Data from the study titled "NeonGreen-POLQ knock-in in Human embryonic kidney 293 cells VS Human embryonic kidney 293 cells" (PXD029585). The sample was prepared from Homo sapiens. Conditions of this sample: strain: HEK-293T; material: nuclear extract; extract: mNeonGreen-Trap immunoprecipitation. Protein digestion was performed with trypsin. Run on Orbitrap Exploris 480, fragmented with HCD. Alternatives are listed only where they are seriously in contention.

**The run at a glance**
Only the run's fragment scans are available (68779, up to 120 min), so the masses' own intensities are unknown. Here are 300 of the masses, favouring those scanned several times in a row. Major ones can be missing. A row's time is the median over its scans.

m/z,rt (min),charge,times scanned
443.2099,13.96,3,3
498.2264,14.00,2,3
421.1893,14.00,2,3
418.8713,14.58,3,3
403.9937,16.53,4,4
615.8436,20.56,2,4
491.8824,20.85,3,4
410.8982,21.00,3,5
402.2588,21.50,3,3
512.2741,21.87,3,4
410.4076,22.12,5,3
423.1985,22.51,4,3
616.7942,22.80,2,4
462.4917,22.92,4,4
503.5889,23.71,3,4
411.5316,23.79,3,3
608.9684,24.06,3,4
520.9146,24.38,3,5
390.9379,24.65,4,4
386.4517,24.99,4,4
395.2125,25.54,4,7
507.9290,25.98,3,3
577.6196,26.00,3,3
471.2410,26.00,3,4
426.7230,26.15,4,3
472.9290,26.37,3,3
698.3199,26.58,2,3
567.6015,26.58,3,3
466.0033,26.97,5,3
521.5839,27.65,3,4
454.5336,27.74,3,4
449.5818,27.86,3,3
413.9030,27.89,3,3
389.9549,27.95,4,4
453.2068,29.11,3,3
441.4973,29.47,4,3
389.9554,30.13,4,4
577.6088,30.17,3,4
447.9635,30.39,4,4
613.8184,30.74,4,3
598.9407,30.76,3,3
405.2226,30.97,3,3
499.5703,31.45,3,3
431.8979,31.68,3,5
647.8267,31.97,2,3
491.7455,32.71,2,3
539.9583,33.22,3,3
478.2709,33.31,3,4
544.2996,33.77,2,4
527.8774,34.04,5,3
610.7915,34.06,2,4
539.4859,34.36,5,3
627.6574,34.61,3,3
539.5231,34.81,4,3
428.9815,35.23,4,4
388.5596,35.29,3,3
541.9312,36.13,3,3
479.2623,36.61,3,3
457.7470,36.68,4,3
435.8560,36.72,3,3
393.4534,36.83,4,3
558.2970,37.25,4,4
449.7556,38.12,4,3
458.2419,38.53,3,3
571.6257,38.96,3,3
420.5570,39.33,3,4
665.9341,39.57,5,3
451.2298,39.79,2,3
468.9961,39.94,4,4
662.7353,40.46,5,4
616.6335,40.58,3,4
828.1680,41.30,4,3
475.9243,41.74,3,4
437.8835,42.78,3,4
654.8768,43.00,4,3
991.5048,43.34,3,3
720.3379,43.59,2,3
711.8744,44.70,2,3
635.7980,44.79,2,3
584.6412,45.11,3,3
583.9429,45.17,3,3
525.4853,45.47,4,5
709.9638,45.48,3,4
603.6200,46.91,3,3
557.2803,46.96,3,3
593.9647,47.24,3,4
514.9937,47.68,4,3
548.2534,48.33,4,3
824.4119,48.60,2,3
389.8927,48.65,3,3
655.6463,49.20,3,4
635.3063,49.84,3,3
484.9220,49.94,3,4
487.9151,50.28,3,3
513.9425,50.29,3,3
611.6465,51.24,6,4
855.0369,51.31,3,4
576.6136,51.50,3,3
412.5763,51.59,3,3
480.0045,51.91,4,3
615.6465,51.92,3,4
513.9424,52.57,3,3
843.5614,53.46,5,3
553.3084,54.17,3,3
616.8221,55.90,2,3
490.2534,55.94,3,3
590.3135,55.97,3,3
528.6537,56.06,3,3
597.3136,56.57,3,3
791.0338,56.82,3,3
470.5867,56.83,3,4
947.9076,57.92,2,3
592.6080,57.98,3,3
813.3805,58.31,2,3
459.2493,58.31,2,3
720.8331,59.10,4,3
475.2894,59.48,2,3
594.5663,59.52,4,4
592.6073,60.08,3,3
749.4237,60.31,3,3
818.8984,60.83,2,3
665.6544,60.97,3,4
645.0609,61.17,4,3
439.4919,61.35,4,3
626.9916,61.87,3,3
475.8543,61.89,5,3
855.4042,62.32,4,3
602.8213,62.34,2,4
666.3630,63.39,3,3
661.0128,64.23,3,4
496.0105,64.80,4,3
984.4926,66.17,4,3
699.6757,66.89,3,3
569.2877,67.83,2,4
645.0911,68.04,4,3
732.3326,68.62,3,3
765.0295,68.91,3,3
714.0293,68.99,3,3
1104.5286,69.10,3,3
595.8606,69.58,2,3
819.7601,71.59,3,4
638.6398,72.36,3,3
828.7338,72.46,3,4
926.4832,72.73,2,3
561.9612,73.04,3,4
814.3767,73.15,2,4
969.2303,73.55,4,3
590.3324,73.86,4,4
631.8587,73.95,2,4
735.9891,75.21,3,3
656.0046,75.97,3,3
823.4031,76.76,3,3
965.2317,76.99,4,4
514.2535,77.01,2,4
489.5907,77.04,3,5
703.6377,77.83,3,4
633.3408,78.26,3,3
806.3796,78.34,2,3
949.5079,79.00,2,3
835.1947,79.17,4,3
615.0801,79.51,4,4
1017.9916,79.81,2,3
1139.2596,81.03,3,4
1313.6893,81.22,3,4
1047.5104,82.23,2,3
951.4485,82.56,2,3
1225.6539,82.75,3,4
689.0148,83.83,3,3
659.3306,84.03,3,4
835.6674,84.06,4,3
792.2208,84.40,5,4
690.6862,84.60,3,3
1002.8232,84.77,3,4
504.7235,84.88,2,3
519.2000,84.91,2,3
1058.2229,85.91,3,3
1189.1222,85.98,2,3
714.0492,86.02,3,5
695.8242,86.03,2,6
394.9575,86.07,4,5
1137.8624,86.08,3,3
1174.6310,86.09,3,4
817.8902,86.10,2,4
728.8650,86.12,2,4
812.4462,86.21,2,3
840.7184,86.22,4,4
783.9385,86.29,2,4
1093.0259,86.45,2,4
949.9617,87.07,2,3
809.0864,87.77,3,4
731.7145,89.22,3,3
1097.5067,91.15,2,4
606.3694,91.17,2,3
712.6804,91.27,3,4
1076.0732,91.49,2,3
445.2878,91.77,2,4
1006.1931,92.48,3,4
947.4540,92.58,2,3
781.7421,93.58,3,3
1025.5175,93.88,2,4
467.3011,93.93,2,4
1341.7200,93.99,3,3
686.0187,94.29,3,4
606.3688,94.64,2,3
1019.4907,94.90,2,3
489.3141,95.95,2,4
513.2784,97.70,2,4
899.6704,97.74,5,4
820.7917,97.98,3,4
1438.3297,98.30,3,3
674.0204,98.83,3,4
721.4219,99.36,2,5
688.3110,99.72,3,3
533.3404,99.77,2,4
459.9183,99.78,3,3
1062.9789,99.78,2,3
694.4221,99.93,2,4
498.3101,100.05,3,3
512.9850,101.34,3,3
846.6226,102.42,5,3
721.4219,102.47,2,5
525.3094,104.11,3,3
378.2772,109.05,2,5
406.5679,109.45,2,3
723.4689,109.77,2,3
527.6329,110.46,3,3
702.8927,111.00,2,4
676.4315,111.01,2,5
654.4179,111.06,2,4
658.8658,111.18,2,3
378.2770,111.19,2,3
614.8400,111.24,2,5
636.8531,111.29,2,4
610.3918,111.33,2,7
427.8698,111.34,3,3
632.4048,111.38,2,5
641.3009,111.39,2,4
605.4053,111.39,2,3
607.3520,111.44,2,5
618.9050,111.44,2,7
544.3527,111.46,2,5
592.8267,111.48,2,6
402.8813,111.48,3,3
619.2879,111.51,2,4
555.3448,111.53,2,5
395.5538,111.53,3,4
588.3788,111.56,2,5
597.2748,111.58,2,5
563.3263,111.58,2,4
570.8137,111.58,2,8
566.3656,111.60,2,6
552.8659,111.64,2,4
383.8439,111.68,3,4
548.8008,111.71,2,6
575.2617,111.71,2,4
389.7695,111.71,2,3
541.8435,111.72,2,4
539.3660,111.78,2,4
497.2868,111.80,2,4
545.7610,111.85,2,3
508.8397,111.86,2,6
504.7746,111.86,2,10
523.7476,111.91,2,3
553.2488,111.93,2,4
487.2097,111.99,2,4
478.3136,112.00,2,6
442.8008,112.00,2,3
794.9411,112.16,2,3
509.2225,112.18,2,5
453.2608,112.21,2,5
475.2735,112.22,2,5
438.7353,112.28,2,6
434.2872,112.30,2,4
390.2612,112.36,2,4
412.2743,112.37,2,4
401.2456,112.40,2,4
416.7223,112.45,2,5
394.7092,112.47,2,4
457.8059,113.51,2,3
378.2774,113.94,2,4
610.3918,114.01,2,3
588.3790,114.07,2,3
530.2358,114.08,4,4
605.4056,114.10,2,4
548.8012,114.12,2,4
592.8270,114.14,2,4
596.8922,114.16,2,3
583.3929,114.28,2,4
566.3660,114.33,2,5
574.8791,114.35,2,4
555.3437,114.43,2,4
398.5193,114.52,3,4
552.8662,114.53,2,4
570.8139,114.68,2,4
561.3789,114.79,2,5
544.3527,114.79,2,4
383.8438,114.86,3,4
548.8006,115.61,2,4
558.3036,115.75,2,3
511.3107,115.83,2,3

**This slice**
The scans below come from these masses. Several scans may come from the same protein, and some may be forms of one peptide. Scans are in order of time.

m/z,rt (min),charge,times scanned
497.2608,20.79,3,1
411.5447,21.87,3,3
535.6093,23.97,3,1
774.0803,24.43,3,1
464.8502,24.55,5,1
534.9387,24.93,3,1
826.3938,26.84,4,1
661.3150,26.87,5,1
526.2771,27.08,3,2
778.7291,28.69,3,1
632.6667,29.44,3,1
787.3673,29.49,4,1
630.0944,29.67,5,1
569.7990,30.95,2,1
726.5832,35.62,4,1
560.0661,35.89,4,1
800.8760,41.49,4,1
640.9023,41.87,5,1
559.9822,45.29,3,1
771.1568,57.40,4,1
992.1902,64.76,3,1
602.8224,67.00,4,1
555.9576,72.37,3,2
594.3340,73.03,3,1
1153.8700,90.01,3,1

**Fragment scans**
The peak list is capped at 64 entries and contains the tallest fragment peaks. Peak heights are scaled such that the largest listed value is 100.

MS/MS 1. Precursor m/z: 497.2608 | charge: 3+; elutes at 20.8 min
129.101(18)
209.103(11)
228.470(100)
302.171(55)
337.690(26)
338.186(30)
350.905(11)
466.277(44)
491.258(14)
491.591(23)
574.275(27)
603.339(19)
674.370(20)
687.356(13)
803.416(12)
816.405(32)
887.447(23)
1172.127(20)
Assignments: 338.19: y2+ +YR, 466.28: y3+ +K, 603.34: y4+ +H, 302.17: y4++, 674.37: y5+ +A, 337.69: y5++, 803.42: y6+ +E, 574.28: b5+, 687.36: b6+ +L, 816.41: b7+ +E, 887.45: b8+ +A, 491.26: precursor-H2O+++, 491.59: precursor-NH3+++, 209.10: internal AH
Leading candidate: TRMQGLEAHKYR, probability 0.99
Source protein: Tricarboxylate transport protein, mitochondrial (SLC25A1, P53007)

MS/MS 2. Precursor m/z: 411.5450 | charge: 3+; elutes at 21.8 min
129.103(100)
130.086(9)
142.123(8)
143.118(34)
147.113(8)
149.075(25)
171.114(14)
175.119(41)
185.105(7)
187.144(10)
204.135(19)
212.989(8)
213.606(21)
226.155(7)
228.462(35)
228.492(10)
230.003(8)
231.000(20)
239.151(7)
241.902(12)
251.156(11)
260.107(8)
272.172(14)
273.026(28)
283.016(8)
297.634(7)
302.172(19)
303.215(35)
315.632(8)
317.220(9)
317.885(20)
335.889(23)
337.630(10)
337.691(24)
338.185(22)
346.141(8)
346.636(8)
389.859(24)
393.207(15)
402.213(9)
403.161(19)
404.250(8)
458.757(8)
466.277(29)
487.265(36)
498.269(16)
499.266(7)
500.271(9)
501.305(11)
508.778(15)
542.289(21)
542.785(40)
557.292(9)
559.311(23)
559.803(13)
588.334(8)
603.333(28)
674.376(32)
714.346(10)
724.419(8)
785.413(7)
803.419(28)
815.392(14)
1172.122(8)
Against scan 1, the neutral mass is about 257.15 Da lighter. The peaks in common include scan 1's y2+, y3+, y4+, y4++, y5+, y5++ and y6+.
Assignments: 175.12: y1+ +R, 338.19: y2+ +Y, 466.28: y3+ +K, 603.33: y4+ +H, 302.17: y4++, 674.38: y5+ +A, 337.69: y5++, 803.42: y6+ +E, 402.21: y6++, 458.76: y7++ +L, 487.27: y8++ +G, 260.11: b2+ +MQ, 785.41: y6-H2O+, 393.21: y6-H2O++, 542.29: y9-H2O++, 542.79: y9-NH3++
Leading candidate: MQGLEAHKYR, probability 0.99
Source protein: Tricarboxylate transport protein, mitochondrial (SLC25A1, P53007)

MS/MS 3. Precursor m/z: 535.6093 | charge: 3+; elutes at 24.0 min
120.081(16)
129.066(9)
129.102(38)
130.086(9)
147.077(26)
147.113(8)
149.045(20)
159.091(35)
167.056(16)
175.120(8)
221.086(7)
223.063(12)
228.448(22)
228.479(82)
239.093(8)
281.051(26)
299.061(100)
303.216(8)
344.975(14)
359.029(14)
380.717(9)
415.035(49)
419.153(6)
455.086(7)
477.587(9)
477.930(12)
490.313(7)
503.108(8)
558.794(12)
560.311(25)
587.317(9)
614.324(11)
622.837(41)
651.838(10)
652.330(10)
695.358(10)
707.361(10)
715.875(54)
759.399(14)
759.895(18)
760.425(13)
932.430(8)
Assignments: 147.11: y1+ +K, 303.22: y2+ +R, 560.31: y4+ +QE, 760.43: y6+ +SL, 380.72: y6++, 587.32: y9++ +RQE, 622.84: y10++ +A, 715.88: y11++ +W, 477.59: y11+++, 759.40: y12++ +S, 932.43: b8+, 129.10: y1-H2O+, 130.09: y1-NH3+, 614.32: y10-NH3++, 707.36: y11-NH3++, 147.08: a2+, 159.09: immonium W, 759.90: y12++ 13C
Leading candidate: SSWARQESLQERK, probability 0.99
Source protein: Lipid droplet-regulating VLDL assembly factor AUP1 (AUP1, Q9Y679)

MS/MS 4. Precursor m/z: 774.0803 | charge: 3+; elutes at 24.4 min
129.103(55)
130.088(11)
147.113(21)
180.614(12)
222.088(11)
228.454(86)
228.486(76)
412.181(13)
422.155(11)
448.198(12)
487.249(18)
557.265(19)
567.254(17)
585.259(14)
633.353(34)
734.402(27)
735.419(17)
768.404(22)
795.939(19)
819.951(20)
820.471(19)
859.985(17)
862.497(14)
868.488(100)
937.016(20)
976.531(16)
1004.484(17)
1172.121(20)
Assignments: 147.11: y1+ +K, 633.35: y6+, 734.40: y7+ +T, 862.50: y8+ +K, 976.53: y9+ +N, 819.95: y16++, 868.49: y17++ +P, 937.02: y18++ +H, 448.20: b5+, 585.26: b6+ +H, 1004.48: b11+, 129.10: y1-H2O+, 130.09: y1-NH3+, 859.99: y17-NH3++, 567.25: b6-H2O+, 557.27: a6+, 768.40: precursor-NH3+++, 487.25: internal PSSSK
Leading candidate: SSTATHPPGPAVQLNKTPSSSKK, probability 0.90
Source protein: Ribosomal RNA processing protein 1 homolog B (RRP1B, Q14684)

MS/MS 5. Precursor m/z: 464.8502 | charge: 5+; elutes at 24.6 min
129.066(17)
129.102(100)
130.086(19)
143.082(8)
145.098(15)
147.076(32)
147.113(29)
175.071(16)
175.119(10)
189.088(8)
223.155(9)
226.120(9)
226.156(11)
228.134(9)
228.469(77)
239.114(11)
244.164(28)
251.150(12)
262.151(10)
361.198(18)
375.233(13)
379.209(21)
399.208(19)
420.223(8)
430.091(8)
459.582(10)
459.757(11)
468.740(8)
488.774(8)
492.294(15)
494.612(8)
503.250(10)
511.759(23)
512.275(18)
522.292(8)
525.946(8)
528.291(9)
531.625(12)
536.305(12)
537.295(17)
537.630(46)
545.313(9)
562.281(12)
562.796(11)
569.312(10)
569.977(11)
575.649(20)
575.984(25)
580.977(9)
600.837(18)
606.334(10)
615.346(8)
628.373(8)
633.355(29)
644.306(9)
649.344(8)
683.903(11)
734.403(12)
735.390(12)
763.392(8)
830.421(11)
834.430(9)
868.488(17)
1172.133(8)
The same neutral mass as scan 4, at another charge and at about the same time. Recurring here: scan 4's y1+, y6+, y7+ and y17++.
Assignments: 147.11: y1+ +K, 536.31: y5+, 633.36: y6+ +P, 734.40: y7+ +T, 488.77: y9++ +NK, 545.31: y10++ +L, 868.49: y17++, 175.07: b2+ +SS, 129.10: y1-H2O+, 130.09: y1-NH3+, 615.35: y6-H2O+, 600.84: y11-NH3++, 147.08: a2+, 226.12: internal GPA, 420.22: internal PPGPA
Leading candidate: SSTATHPPGPAVQLNKTPSSSKK, probability 0.90
Source protein: Ribosomal RNA processing protein 1 homolog B (RRP1B, Q14684)

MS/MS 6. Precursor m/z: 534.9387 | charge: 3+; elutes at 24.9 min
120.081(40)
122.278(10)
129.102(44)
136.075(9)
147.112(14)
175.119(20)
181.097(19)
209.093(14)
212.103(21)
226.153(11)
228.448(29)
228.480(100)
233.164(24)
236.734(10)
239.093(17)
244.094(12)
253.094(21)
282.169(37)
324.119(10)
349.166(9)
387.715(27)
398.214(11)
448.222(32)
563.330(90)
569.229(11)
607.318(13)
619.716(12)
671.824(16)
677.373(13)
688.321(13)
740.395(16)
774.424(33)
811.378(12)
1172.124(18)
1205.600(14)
Assignments: 175.12: y1+ +R, 563.33: y4+ +PKY, 282.17: y4++, 677.37: y5+ +N, 774.42: y6+ +P, 387.72: y6++, 1205.60: y10+, 671.82: y11++ +H, 448.22: y11+++, 398.21: b3+ +FIH, 811.38: b7-H2O+, 233.16: a2+, 212.10: internal PN, 226.15: internal PK, 244.09: internal DQ, 253.09: internal HD, 120.08: immonium F, 136.08: immonium Y
Leading candidate: FIHDQTSPNPKYR, probability 0.99
Source protein: Tricarboxylate transport protein, mitochondrial (SLC25A1, P53007)

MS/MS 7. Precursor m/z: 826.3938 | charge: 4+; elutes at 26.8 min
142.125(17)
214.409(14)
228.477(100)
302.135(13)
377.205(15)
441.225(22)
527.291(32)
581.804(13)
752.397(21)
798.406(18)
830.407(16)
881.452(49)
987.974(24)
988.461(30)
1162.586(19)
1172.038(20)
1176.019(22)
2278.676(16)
Assignments: 798.41: y6+, 581.80: y10++, 830.41: y15++, 987.97: y18++ +GEE, 1176.02: y22++, 527.29: b5+, 752.40: b8+ +PGA, 881.45: b9+ +E, 441.23: b9++, 302.14: internal EAT
Leading candidate: ARVAEPGAEATSSTGEESGSEHPPAVPM[Oxidation]HNKR, probability 0.90
Source protein: Ribosomal RNA processing protein 1 homolog B (RRP1B, Q14684)

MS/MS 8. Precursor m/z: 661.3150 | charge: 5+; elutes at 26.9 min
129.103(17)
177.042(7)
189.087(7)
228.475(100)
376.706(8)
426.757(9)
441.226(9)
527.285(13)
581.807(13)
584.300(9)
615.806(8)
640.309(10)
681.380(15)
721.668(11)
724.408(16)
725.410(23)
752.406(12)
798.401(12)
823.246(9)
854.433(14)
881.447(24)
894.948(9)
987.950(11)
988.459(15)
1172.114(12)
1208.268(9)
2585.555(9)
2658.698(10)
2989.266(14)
The same neutral mass as scan 7, at another charge and at about the same time. Recurring here: scan 7's b5+, b8+, b9+, b9++, y6+ and y10++.
Assignments: 798.40: y6+, 581.81: y10++, 987.95: y18++, 721.67: y20+++ +ST, 527.29: b5+, 681.38: b7+ +PG, 752.41: b8+ +A, 376.71: b8++, 881.45: b9+ +E, 441.23: b9++, 724.41: a8+, 988.46: y18++ 13C
Leading candidate: ARVAEPGAEATSSTGEESGSEHPPAVPM[Oxidation]HNKR, probability 0.90
Source protein: Ribosomal RNA processing protein 1 homolog B (RRP1B, Q14684)

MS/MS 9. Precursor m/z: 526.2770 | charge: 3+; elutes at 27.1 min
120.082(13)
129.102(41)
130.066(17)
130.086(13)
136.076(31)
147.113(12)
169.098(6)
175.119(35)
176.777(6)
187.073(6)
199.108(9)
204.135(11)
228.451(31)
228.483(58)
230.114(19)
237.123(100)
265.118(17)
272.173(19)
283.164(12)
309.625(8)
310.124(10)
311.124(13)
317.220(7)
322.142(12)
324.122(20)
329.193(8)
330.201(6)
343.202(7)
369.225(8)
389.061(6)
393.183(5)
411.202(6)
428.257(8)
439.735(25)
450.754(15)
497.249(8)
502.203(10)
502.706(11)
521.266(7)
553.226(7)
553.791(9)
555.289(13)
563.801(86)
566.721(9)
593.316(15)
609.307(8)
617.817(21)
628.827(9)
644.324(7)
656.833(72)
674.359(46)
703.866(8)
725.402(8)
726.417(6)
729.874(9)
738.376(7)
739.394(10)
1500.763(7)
Assignments: 175.12: y1+ +R, 272.17: y2+ +P, 369.23: y3+ +P, 593.32: y5+ +SH, 439.74: y7++ +ER, 497.25: y8++ +D, 553.79: y9++ +L, 617.82: y10++ +Q, 674.36: y11++ +L, 230.11: b2+ +TQ, 343.20: b3+ +L, 609.31: y10-NH3++, 729.87: y12-NH3++, 644.32: b11-H2O++
Leading candidate: TQLQLDERSHPPR, probability 0.99
Source protein: Tricarboxylate transport protein, mitochondrial (SLC25A1, P53007)

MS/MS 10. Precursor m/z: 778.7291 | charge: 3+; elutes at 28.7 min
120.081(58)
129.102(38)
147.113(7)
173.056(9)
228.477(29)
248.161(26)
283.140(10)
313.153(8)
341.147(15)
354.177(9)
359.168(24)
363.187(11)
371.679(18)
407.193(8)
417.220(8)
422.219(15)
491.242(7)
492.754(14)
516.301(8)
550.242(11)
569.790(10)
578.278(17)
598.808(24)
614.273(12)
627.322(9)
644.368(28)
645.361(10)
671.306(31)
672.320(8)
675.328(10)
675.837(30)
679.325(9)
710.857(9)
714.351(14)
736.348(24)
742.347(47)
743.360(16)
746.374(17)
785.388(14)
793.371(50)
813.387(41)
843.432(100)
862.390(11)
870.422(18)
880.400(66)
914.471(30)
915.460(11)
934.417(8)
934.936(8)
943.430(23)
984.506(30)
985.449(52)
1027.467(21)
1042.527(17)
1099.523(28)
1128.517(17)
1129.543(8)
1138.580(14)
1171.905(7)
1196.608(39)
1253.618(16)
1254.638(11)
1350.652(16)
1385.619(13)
Assignments: 417.22: y3+ +QNR, 746.37: y6+ +SLE, 843.43: y7+ +P, 422.22: y7++, 914.47: y8+ +A, 1042.53: y10+ +GA, 1196.61: y12+ +PG, 598.81: y12++, 1253.62: y13+ +G, 627.32: y13++, 1350.65: y14+ +P, 675.84: y14++, 516.30: b4+, 644.37: b5+ +Q, 984.51: b8+ +PEN, 492.75: b8++, 1138.58: b10+ +PG, 569.79: b10++, 675.33: b13++ +PGG, 710.86: b14++ +A, 283.14: internal PGGA, 341.15: internal PEN, 354.18: internal PGGAA
Leading candidate: KHHLQPENPGPGGAAPSLEQNR, probability 0.99
Source protein: Ribosomal RNA processing protein 1 homolog B (RRP1B, Q14684)
Likely interfering peptide: DSRPSQAAGDNQGDEAKEQTFSGGTSQDTK [z=4] - 147.11: y1+, 248.16: y2+, 359.17: b3+, 363.19: y3+, 491.24: y4+, 578.28: y5+, 671.31: b6+, 679.33: y6+, 736.35: y7+, 742.35: b7+, 793.37: y8+, 813.39: b8+, 880.40: y9+, 1027.47: y10+, 1128.52: y11+, 1385.62: y13+

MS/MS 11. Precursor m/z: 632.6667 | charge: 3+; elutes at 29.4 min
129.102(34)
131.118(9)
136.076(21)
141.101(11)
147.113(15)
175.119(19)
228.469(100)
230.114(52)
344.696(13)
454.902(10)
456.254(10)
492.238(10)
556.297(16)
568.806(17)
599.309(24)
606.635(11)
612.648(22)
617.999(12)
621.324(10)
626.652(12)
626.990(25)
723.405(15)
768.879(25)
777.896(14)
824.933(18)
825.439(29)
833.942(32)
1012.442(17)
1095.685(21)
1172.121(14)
Compared with scan 9, the neutral mass is about 319.17 Da heavier. Shared peaks include that scan's b2+ and y1+. Shifted by that mass, divided by the ion's charge: that scan's y7++ to 599.31 (y9++ here), y11++ to 833.94 (y13++ here).
Assignments: 175.12: y1+ +R, 344.70: y5++, 825.44: y6+ +H, 599.31: y9++ +ERS, 833.94: y13++, 556.30: y13+++, 230.11: b2+ +TQ, 768.88: y12-NH3++, 824.93: y13-H2O++, 626.65: precursor-H2O+++, 626.99: precursor-NH3+++, 136.08: immonium Y
Leading candidate: TQLQLDERSHPPRYR, probability 0.90
Source protein: Tricarboxylate transport protein, mitochondrial (SLC25A1, P53007)

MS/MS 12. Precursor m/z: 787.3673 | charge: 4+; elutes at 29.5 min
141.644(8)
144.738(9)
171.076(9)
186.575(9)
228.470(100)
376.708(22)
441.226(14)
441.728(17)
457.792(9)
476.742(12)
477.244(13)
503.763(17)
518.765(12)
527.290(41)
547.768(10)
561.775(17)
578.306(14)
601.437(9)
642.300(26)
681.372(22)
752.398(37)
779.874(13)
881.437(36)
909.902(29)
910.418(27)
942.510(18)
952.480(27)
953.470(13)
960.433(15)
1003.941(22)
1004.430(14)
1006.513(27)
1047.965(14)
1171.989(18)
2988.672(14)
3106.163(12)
Relative to scan 8, this peptide measures about 156.10 Da lighter. Shared peaks include that scan's b5+, b7+, b8+, b8++, b9+ and b9++. Moved by the same mass, divided by the ion's charge: scan 8's y6+ to 642.30 (y5+ here), y10++ to 503.76 (y9++ here), y18++ to 909.90 (y17++ here).
Assignments: 642.30: y5+, 1006.51: y9+, 503.76: y9++, 909.90: y17++, 960.43: y18++ +T, 1003.94: y19++ +S, 527.29: b5+, 681.37: b7+ +PG, 752.40: b8+ +A, 376.71: b8++, 881.44: b9+ +E, 441.23: b9++, 952.48: b10+ +A, 476.74: b10++, 578.31: y5-CH4SO+, 942.51: y9-CH4SO+, 518.77: b11-NH3++, 561.78: b12-H2O++, 477.24: b10++ 13C
Leading candidate: ARVAEPGAEATSSTGEESGSEHPPAVPM[Oxidation]HNK, probability 0.90
Source protein: Ribosomal RNA processing protein 1 homolog B (RRP1B, Q14684)

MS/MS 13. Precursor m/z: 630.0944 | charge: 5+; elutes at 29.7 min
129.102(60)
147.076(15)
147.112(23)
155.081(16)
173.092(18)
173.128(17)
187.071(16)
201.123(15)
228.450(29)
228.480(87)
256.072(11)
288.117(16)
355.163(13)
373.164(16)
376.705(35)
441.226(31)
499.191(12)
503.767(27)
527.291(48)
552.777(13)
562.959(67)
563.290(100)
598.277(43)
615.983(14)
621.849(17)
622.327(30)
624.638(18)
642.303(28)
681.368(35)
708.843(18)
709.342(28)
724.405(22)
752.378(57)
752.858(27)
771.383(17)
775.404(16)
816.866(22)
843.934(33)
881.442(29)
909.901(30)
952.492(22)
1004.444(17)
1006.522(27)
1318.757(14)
The same neutral mass as scan 12, at another charge and at about the same time. Shared peaks include scan 12's b8++, b9+, b9++, b10+, y5+, y9+, y9++ and y17++.
Assignments: 147.11: y1+ +K, 642.30: y5+, 1006.52: y9+, 503.77: y9++, 708.84: y13++, 816.87: y15++ +ES, 909.90: y17++ +GE, 527.29: b5+, 681.37: b7+ +PG, 376.71: b8++ +A, 881.44: b9+ +E, 441.23: b9++, 952.49: b10+ +A, 129.10: y1-H2O+, 288.12: internal TGE, 355.16: internal AEPG, 709.34: y13++ 13C
Leading candidate: ARVAEPGAEATSSTGEESGSEHPPAVPM[Oxidation]HNK, probability 0.90
Source protein: Ribosomal RNA processing protein 1 homolog B (RRP1B, Q14684)

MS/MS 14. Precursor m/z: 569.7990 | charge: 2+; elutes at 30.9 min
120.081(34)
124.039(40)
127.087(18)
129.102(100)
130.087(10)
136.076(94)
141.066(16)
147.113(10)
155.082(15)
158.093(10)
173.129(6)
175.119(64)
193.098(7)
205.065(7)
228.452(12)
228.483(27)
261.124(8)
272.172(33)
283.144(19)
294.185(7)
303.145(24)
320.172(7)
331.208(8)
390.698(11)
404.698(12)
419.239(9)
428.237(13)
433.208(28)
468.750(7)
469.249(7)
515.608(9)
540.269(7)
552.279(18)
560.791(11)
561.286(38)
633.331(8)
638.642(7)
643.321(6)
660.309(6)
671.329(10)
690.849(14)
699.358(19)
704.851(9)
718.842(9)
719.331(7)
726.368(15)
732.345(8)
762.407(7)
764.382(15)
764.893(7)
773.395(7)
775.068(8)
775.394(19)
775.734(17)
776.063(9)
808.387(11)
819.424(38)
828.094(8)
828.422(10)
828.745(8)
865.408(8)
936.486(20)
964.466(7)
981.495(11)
Assignments: 175.12: y1+ +R, 331.21: y3+ +GV, 762.41: y6+ +FFH, 819.42: y7+ +G, 320.17: b2+ +YR, 671.33: b5+ +GFF, 808.39: b6+ +H, 404.70: b6++, 865.41: b7+ +G, 433.21: b7++, 158.09: y1-NH3+, 303.15: b2-NH3+, 560.79: precursor-H2O++, 561.29: precursor-NH3++, 120.08: immonium F, 136.08: immonium Y
Leading candidate: YRGFFHGVR, probability 0.99
Source protein: Tricarboxylate transport protein, mitochondrial (SLC25A1, P53007)

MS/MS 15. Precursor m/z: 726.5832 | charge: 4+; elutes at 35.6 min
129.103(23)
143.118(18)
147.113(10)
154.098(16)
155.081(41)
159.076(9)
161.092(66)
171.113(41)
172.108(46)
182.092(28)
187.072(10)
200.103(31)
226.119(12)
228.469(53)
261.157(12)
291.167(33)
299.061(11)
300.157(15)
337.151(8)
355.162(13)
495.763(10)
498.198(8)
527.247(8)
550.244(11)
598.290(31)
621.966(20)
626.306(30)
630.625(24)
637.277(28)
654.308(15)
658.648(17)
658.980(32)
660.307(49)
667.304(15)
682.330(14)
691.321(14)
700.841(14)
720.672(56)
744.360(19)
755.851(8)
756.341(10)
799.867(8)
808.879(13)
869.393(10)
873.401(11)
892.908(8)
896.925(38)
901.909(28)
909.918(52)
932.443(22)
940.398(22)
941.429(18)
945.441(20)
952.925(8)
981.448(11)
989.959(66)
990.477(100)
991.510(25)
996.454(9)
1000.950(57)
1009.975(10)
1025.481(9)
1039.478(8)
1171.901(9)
Assignments: 147.11: y1+ +K, 261.16: y2+ +N, 626.31: y5+ +PMH, 495.76: y9++, 700.84: y13++, 744.36: y14++ +S, 808.88: y15++ +E, 873.40: y16++ +E, 901.91: y17++ +G, 1039.48: y20++ +SST, 171.11: b2+ +VA, 300.16: b3+ +E, 654.31: b7+, 129.10: y1-H2O+, 799.87: y15-H2O++, 892.91: y17-H2O++, 143.12: a2+
Leading candidate: VAEPGAEATSSTGEESGSEHPPAVPMHNK, probability 0.90
Source protein: Ribosomal RNA processing protein 1 homolog B (RRP1B, Q14684)

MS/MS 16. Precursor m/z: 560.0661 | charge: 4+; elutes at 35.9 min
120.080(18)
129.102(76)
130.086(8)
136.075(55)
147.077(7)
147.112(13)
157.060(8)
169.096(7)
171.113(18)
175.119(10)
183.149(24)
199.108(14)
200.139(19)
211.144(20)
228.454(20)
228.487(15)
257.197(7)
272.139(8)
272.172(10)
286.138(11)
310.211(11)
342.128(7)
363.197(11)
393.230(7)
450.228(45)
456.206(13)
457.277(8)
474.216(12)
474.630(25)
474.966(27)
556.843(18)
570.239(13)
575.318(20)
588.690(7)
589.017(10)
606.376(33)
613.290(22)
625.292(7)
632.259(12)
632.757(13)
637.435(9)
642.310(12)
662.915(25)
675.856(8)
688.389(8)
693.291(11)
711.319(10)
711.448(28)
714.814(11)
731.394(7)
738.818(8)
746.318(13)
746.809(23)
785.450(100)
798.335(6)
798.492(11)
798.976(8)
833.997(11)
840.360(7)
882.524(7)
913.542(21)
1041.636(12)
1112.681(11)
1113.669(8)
Assignments: 175.12: y1+ +R, 272.17: y2+ +P, 575.32: y5+ +TTT, 688.39: y6+ +L, 785.45: y7+ +P, 393.23: y7++, 913.54: y8+ +K, 457.28: y8++, 1041.64: y9+ +K, 1112.68: y10+ +A, 556.84: y10++, 606.38: y11++ +V, 662.92: y12++ +L, 711.45: y13++ +P, 474.63: y13+++, 834.00: y16++ +ASS, 882.52: y17++ +P, 588.69: y17+++, 199.11: b2+ +TP, 474.22: b5+ +TSS, 642.31: b7+ +PA, 456.21: b5-H2O+, 171.11: a2+, 169.10: internal PA, 183.15: internal PL-CO, 200.14: internal AK, 211.14: internal PL, 257.20: internal KK, 286.14: internal PTS, 310.21: internal PLV, 474.97: y13+++ 13C
Leading candidate: TPTSSPASSPLVAKKPLTTTPR, probability 0.99
Source protein: Ribosomal RNA processing protein 1 homolog B (RRP1B, Q14684)

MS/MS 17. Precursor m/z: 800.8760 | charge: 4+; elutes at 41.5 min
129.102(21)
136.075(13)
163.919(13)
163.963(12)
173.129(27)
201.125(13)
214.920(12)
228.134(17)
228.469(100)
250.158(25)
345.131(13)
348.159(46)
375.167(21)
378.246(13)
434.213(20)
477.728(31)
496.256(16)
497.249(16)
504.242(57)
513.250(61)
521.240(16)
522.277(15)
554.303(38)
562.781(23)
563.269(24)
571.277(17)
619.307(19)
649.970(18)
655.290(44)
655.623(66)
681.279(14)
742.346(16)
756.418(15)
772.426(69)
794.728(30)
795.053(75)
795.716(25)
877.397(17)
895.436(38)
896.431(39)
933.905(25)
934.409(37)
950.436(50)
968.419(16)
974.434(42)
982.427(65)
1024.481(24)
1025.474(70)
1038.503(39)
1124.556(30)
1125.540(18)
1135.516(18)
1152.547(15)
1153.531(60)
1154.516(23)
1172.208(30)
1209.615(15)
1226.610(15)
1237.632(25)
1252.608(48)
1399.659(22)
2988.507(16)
Assignments: 554.30: y5+, 933.91: y18++, 982.43: y19++ +P, 655.29: y19+++, 434.21: b7++, 477.73: b8++ +S, 1025.47: b9+ +A, 513.25: b9++, 1124.56: b10+ +V, 562.78: b10++, 1237.63: b11+ +L, 950.44: y19-CH4SO++, 504.24: b9-H2O++, 655.62: y19+++ 13C, 934.41: y18++ 13C
Leading candidate: AHREMLESAVLPPEDM[Oxidation]SQSGPSGSHPQGPR, probability 0.60 / none of these, probability 0.40
Source protein: Ribosomal RNA processing protein 1 homolog B (RRP1B, Q14684), if the peptide is right

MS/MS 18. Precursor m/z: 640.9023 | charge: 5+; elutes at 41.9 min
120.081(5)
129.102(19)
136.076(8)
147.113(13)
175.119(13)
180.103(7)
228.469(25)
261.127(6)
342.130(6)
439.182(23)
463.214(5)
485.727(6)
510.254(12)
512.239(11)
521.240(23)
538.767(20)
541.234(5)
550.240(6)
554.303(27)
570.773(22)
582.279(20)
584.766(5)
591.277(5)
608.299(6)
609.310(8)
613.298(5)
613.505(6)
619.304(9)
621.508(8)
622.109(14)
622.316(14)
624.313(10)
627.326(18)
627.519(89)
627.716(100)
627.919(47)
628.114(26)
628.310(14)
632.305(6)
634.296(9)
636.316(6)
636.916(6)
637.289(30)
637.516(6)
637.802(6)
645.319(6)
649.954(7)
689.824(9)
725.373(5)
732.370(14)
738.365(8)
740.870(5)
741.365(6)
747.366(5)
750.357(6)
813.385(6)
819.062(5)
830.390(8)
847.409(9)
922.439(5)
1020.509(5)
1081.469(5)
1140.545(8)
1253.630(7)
Assignments: 175.12: y1+ +R, 554.30: y5+, 922.44: y9+, 510.25: y10++ +P, 538.77: y11++ +G, 582.28: y12++ +S, 689.82: y14++ +SQ, 649.95: y19+++, 485.73: b8++, 521.24: b9++ +A, 1140.55: b10+ +V, 570.77: b10++, 1253.63: b11+ +L, 627.33: b11++, 608.30: b16+++, 637.29: b17+++ +S, 637.80: y13-NH3++, 512.24: b9-H2O++, 342.13: internal PED, 439.18: internal PPED
Leading candidate: AHREM[Oxidation]LESAVLPPEDMSQSGPSGSHPQGPR, probability 0.90
Source protein: Ribosomal RNA processing protein 1 homolog B (RRP1B, Q14684)

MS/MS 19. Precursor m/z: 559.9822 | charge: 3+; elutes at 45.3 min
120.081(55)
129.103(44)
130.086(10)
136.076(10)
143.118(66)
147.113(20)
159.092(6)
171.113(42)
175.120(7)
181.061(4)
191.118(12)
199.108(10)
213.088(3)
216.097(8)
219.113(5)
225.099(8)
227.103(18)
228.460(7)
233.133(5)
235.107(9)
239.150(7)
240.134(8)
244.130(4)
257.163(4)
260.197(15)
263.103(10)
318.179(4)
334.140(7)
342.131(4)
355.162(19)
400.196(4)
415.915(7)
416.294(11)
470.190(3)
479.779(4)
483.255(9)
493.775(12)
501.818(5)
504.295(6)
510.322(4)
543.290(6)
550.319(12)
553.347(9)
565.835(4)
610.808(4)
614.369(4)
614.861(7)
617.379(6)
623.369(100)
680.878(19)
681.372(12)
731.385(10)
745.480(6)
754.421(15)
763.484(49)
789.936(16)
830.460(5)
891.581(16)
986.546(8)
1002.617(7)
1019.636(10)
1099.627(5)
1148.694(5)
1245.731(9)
Assignments: 147.11: y1+ +K, 260.20: y2+ +L, 553.35: y5+ +HGV, 763.48: y7+ +PL, 891.58: y8+ +K, 1019.64: y9+ +Q, 510.32: y9++, 1245.73: y11+ +PE, 623.37: y11++, 680.88: y12++ +D, 754.42: y13++ +F, 789.94: y14++ +A, 171.11: b2+ +VA, 318.18: b3+ +F, 129.10: y1-H2O+, 130.09: y1-NH3+, 1002.62: y9-NH3+, 565.84: y10-H2O++, 614.37: y11-H2O++, 614.86: y11-NH3++, 143.12: a2+, 191.12: internal AF-CO, 199.11: internal PE-CO, 213.09: internal DP, 219.11: internal AF, 227.10: internal PE, 235.11: internal FD-CO, 257.16: internal QK, 263.10: internal FD, 334.14: internal AFD, 342.13: internal DPE, 355.16: internal PEQ, 470.19: internal DPEQ, 483.26: internal PEQK, 504.30: internal PLHGV, 617.38: internal PLHGVL, 120.08: immonium F
Leading candidate: VAFDPEQKPLHGVLK, probability 0.99
Source protein: Ribosomal RNA processing protein 1 homolog B (RRP1B, Q14684)

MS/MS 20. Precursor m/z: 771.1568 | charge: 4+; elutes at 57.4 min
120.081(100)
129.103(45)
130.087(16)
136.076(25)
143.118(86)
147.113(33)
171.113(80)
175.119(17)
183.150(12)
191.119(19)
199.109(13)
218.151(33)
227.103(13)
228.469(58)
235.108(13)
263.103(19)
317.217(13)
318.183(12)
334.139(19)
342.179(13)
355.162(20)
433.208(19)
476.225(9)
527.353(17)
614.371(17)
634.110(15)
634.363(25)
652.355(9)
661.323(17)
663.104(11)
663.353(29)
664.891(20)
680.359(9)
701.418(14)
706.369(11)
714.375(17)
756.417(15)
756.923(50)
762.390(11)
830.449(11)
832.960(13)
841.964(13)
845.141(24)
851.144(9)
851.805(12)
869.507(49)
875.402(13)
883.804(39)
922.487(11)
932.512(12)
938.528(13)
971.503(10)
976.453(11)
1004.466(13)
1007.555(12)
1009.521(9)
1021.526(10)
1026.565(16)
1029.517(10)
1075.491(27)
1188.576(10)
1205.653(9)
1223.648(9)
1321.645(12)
Relative to scan 19, the neutral mass is about 1403.67 Da heavier. The peaks in common include that scan's b2+, b3+ and y1+.
Assignments: 147.11: y1+ +K, 218.15: y2+ +A, 317.22: y3+ +V, 527.35: y5+ +PL, 701.42: y7+ +SS, 869.51: y9+ +PA, 1321.65: y13+, 661.32: y13++, 883.80: y25+++, 171.11: b2+ +VA, 318.18: b3+ +F, 433.21: b4+ +D, 129.10: y1-H2O+, 130.09: y1-NH3+, 938.53: y10-H3PO4+, 1223.65: y13-H3PO4+, 143.12: a2+, 199.11: internal TP, 227.10: internal PE, 235.11: internal FD-CO, 263.10: internal FD, 334.14: internal AFD, 355.16: internal PEQ, 120.08: immonium F
Leading candidate: VAFDPEQKPLHGVLKTPTSS[Phospho]PASSPLVAK, probability 0.85 / none of these, probability 0.15
Source protein: Ribosomal RNA processing protein 1 homolog B (RRP1B, Q14684)

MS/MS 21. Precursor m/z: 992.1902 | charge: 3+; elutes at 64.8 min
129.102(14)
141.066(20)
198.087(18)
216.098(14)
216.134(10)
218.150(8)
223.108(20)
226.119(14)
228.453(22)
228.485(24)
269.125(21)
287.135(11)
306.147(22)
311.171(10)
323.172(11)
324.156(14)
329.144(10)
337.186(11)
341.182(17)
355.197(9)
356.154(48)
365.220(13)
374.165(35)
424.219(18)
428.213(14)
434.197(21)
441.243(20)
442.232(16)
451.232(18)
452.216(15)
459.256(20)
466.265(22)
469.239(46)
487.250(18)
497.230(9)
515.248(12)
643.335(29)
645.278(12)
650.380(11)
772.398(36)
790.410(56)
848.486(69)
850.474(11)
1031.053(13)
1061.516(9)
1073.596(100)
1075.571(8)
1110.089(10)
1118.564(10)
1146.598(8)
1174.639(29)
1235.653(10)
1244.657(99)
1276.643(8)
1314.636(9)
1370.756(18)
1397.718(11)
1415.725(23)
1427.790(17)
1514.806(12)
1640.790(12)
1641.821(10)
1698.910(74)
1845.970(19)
Assignments: 218.15: y2+ +AK, 365.22: y3+ +F, 466.27: y4+ +T, 650.38: y6+ +AL, 848.49: y8+ +PT, 1073.60: y10+ +PQ, 1174.64: y11+ +T, 1370.76: y13+ +PV, 1427.79: y14+ +G, 1514.81: y15+ +S, 1698.91: y17+ +PS, 1845.97: y18+ +F, 1031.05: y20++ +SK, 1110.09: y22++ +SA, 1244.66: y25++ +PTA, 287.14: b3+ +GTQ, 374.17: b4+ +S, 487.25: b5+ +L, 1276.64: b13+, 129.10: y1-H2O+, 1235.65: y25-H2O++, 141.07: b2-H2O+, 269.13: b3-H2O+, 356.15: b4-H2O+, 469.24: b5-H2O+, 459.26: a5+, 198.09: internal QS-H2O, 216.10: internal QS, 216.13: internal SK, 226.12: internal PQ, 323.17: internal PQP, 329.14: internal PSSG, 341.18: internal SGPV, 355.20: internal GPVT, 424.22: internal TPQP, 428.21: internal PTASA, 515.25: internal PTASAS
Leading candidate: GTQSLPTASASKFPSSGPVTPQPTALTFAK, probability 0.99
Source protein: Lipid droplet-regulating VLDL assembly factor AUP1 (AUP1, Q9Y679)

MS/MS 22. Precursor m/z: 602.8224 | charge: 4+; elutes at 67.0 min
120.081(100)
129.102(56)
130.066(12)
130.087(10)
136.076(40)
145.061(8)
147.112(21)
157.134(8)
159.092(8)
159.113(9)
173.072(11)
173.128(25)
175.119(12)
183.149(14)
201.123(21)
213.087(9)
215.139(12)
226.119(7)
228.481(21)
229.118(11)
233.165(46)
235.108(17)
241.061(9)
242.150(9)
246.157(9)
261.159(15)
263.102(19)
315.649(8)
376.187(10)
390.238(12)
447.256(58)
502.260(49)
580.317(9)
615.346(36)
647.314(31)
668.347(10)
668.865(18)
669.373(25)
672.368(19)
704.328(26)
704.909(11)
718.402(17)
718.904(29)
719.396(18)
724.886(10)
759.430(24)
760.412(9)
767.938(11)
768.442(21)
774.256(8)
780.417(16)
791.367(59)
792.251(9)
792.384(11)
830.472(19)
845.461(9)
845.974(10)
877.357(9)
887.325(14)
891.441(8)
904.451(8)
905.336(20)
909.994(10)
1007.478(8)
Assignments: 147.11: y1+ +K, 390.24: y3+ +KD, 615.35: y5+ +PQ, 1007.48: y8+ +NYD, 668.35: y11++ +SLK, 724.89: y12++ +I, 845.46: y14++ +LQ, 261.16: b2+ +FL, 129.10: y1-H2O+, 130.09: y1-NH3+, 233.17: a2+, 120.08: immonium F, 136.08: immonium Y
Leading candidate: FLETVELQISLKNYDPQKDK, probability 0.90
Source protein: Large ribosomal subunit protein uL1 (RPL10A, P62906)

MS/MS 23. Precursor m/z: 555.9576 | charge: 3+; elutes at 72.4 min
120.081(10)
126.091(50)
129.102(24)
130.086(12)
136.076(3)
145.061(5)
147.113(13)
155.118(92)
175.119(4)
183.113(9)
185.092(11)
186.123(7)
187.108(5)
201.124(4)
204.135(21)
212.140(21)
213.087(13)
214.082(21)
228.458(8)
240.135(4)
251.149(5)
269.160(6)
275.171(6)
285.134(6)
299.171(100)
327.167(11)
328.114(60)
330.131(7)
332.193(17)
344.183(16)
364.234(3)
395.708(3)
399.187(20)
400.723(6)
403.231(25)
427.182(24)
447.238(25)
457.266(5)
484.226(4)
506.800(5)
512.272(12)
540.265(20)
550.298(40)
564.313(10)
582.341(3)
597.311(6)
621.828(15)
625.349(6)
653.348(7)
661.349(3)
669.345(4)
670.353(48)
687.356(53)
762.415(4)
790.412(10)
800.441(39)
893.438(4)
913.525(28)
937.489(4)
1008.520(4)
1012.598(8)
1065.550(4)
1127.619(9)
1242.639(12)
Assignments: -
Leading candidate: unidentified

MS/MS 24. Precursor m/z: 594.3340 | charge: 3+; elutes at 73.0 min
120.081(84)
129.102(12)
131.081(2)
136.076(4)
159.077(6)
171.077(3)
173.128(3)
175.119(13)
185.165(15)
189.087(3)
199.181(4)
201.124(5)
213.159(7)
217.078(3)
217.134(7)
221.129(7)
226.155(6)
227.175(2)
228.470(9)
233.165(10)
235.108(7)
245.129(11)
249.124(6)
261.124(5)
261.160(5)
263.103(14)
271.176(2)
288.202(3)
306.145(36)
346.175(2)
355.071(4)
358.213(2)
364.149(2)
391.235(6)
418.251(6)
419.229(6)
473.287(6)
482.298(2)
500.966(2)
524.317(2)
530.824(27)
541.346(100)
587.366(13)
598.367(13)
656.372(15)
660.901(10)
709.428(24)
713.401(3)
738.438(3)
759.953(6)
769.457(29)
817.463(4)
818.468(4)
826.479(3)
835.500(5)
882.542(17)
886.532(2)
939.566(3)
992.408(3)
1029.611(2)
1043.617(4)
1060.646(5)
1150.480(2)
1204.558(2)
Assignments: 175.12: y1+ +R, 738.44: y5+, 835.50: y6+ +P, 418.25: y6++, 482.30: y7++ +K, 1060.65: y8+ +P, 530.82: y8++, 587.37: y9++ +L, 660.90: y10++ +F, 709.43: y11++ +P, 473.29: y11+++, 759.95: y12++ +T, 817.46: y13++ +D, 263.10: b2+ +FD, 364.15: b3+ +T, 818.47: y6-NH3+, 1043.62: y8-NH3+, 235.11: a2+, 346.18: internal TPF, 358.21: internal PFL, 120.08: immonium F
Leading candidate: FDTPFLPKPLFFRR, probability 0.99
Source protein: Ribosomal RNA processing protein 1 homolog B (RRP1B, Q14684)

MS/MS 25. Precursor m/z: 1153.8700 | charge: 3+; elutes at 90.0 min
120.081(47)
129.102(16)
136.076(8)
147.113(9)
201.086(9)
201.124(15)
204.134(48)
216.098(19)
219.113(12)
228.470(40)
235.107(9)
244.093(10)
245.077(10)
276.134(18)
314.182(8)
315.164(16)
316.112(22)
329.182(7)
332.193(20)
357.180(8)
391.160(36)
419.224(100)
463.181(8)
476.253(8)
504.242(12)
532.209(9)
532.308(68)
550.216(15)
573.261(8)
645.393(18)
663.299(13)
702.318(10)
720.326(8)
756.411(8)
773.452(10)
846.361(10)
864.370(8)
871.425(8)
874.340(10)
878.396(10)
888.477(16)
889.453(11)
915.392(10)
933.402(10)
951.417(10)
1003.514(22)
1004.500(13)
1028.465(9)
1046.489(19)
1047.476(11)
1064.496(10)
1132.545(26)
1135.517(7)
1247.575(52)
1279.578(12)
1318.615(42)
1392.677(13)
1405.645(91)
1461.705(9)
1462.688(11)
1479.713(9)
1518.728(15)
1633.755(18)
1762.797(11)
Assignments: 147.11: y1+ +K, 204.13: y2+ +G, 332.19: y3+ +Q, 419.22: y4+ +S, 532.31: y5+ +L, 645.39: y6+ +I, 773.45: y7+ +Q, 888.48: y8+ +D, 1003.51: y9+ +D, 1132.55: y10+ +E, 1247.58: y11+ +D, 1318.62: y12+ +A, 1405.65: y13+ +S, 1518.73: y14+ +I, 1633.76: y15+ +D, 1762.80: y16+ +E, 276.13: b2+ +FQ, 391.16: b3+ +D, 504.24: b4+ +L, 720.33: b6+ +SE, 864.37: b8+ +GS, 951.42: b9+ +S, 1064.50: b10+ +I, 1279.58: b12+ +SQ, 1392.68: b13+ +L, 1479.71: b14+ +S, 129.10: y1-H2O+, 314.18: y3-H2O+, 315.16: y3-NH3+, 573.26: b5-H2O+, 702.32: b6-H2O+, 846.36: b8-H2O+, 933.40: b9-H2O+, 1046.49: b10-H2O+, 1047.48: b10-NH3+, 1461.71: b14-H2O+, 1462.69: b14-NH3+, 476.25: a4+, 201.09: internal AE, 201.12: internal LS, 216.10: internal SQ, 219.11: internal FA, 235.11: internal SF, 244.09: internal QD, 245.08: internal ED, 316.11: internal AED, 329.18: internal ISQ, 357.18: internal QDL, 463.18: internal FAED, 120.08: immonium F
Leading candidate: FQDLSEGSSISQLSFAEDISADEDDQILSQGK, probability 0.99
Source protein: Ribosomal RNA processing protein 1 homolog B (RRP1B, Q14684)

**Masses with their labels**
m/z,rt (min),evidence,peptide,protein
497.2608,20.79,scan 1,TRMQGLEAHKYR,SLC25A1
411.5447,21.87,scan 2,MQGLEAHKYR,SLC25A1
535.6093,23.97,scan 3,SSWARQESLQERK,AUP1
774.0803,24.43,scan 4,SSTATHPPGPAVQLNKTPSSSKK,RRP1B
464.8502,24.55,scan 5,SSTATHPPGPAVQLNKTPSSSKK,RRP1B
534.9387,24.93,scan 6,FIHDQTSPNPKYR,SLC25A1
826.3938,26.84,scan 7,ARVAEPGAEATSSTGEESGSEHPPAVPM[Oxidation]HNKR,RRP1B
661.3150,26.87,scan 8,ARVAEPGAEATSSTGEESGSEHPPAVPM[Oxidation]HNKR,RRP1B
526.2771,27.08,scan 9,TQLQLDERSHPPR,SLC25A1
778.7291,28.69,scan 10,KHHLQPENPGPGGAAPSLEQNR,RRP1B
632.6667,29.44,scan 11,TQLQLDERSHPPRYR,SLC25A1
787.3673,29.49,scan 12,ARVAEPGAEATSSTGEESGSEHPPAVPM[Oxidation]HNK,RRP1B
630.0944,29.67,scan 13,ARVAEPGAEATSSTGEESGSEHPPAVPM[Oxidation]HNK,RRP1B
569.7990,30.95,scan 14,YRGFFHGVR,SLC25A1
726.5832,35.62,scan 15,VAEPGAEATSSTGEESGSEHPPAVPMHNK,RRP1B
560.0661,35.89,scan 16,TPTSSPASSPLVAKKPLTTTPR,RRP1B
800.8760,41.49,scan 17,AHREMLESAVLPPEDM[Oxidation]SQSGPSGSHPQGPR (uncertain),"RRP1B, if the peptide is right"
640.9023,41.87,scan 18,AHREM[Oxidation]LESAVLPPEDMSQSGPSGSHPQGPR,RRP1B
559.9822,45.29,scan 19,VAFDPEQKPLHGVLK,RRP1B
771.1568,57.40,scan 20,VAFDPEQKPLHGVLKTPTSS[Phospho]PASSPLVAK,RRP1B
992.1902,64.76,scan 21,GTQSLPTASASKFPSSGPVTPQPTALTFAK,AUP1
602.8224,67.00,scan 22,FLETVELQISLKNYDPQKDK,RPL10A
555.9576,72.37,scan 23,unlabelled,-
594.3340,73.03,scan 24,FDTPFLPKPLFFRR,RRP1B
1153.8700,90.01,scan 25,FQDLSEGSSISQLSFAEDISADEDDQILSQGK,RRP1B

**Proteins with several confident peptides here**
- Scans 1, 2, 6, 9, 11 and 14: 6 peptides of Tricarboxylate transport protein, mitochondrial (SLC25A1, P53007). These scans cover residues 51-65, 150-169 and 246-257 of its 311 residues.
- Scans 3 and 21: 2 peptides of Lipid droplet-regulating VLDL assembly factor AUP1 (AUP1, Q9Y679). These scans cover residues 348-390 of its 410 residues.
- Scans 4, 5, 7, 8, 10, 12, 13, 15, 16, 18, 19, 20, 24 and 25: 11 peptides of Ribosomal RNA processing protein 1 homolog B (RRP1B, Q14684). These scans cover residues 331-362, 406-427, 441-472, 482-511, 645-658, 661-683 and 713-749 of its 758 residues. Scan 17 may belong here too.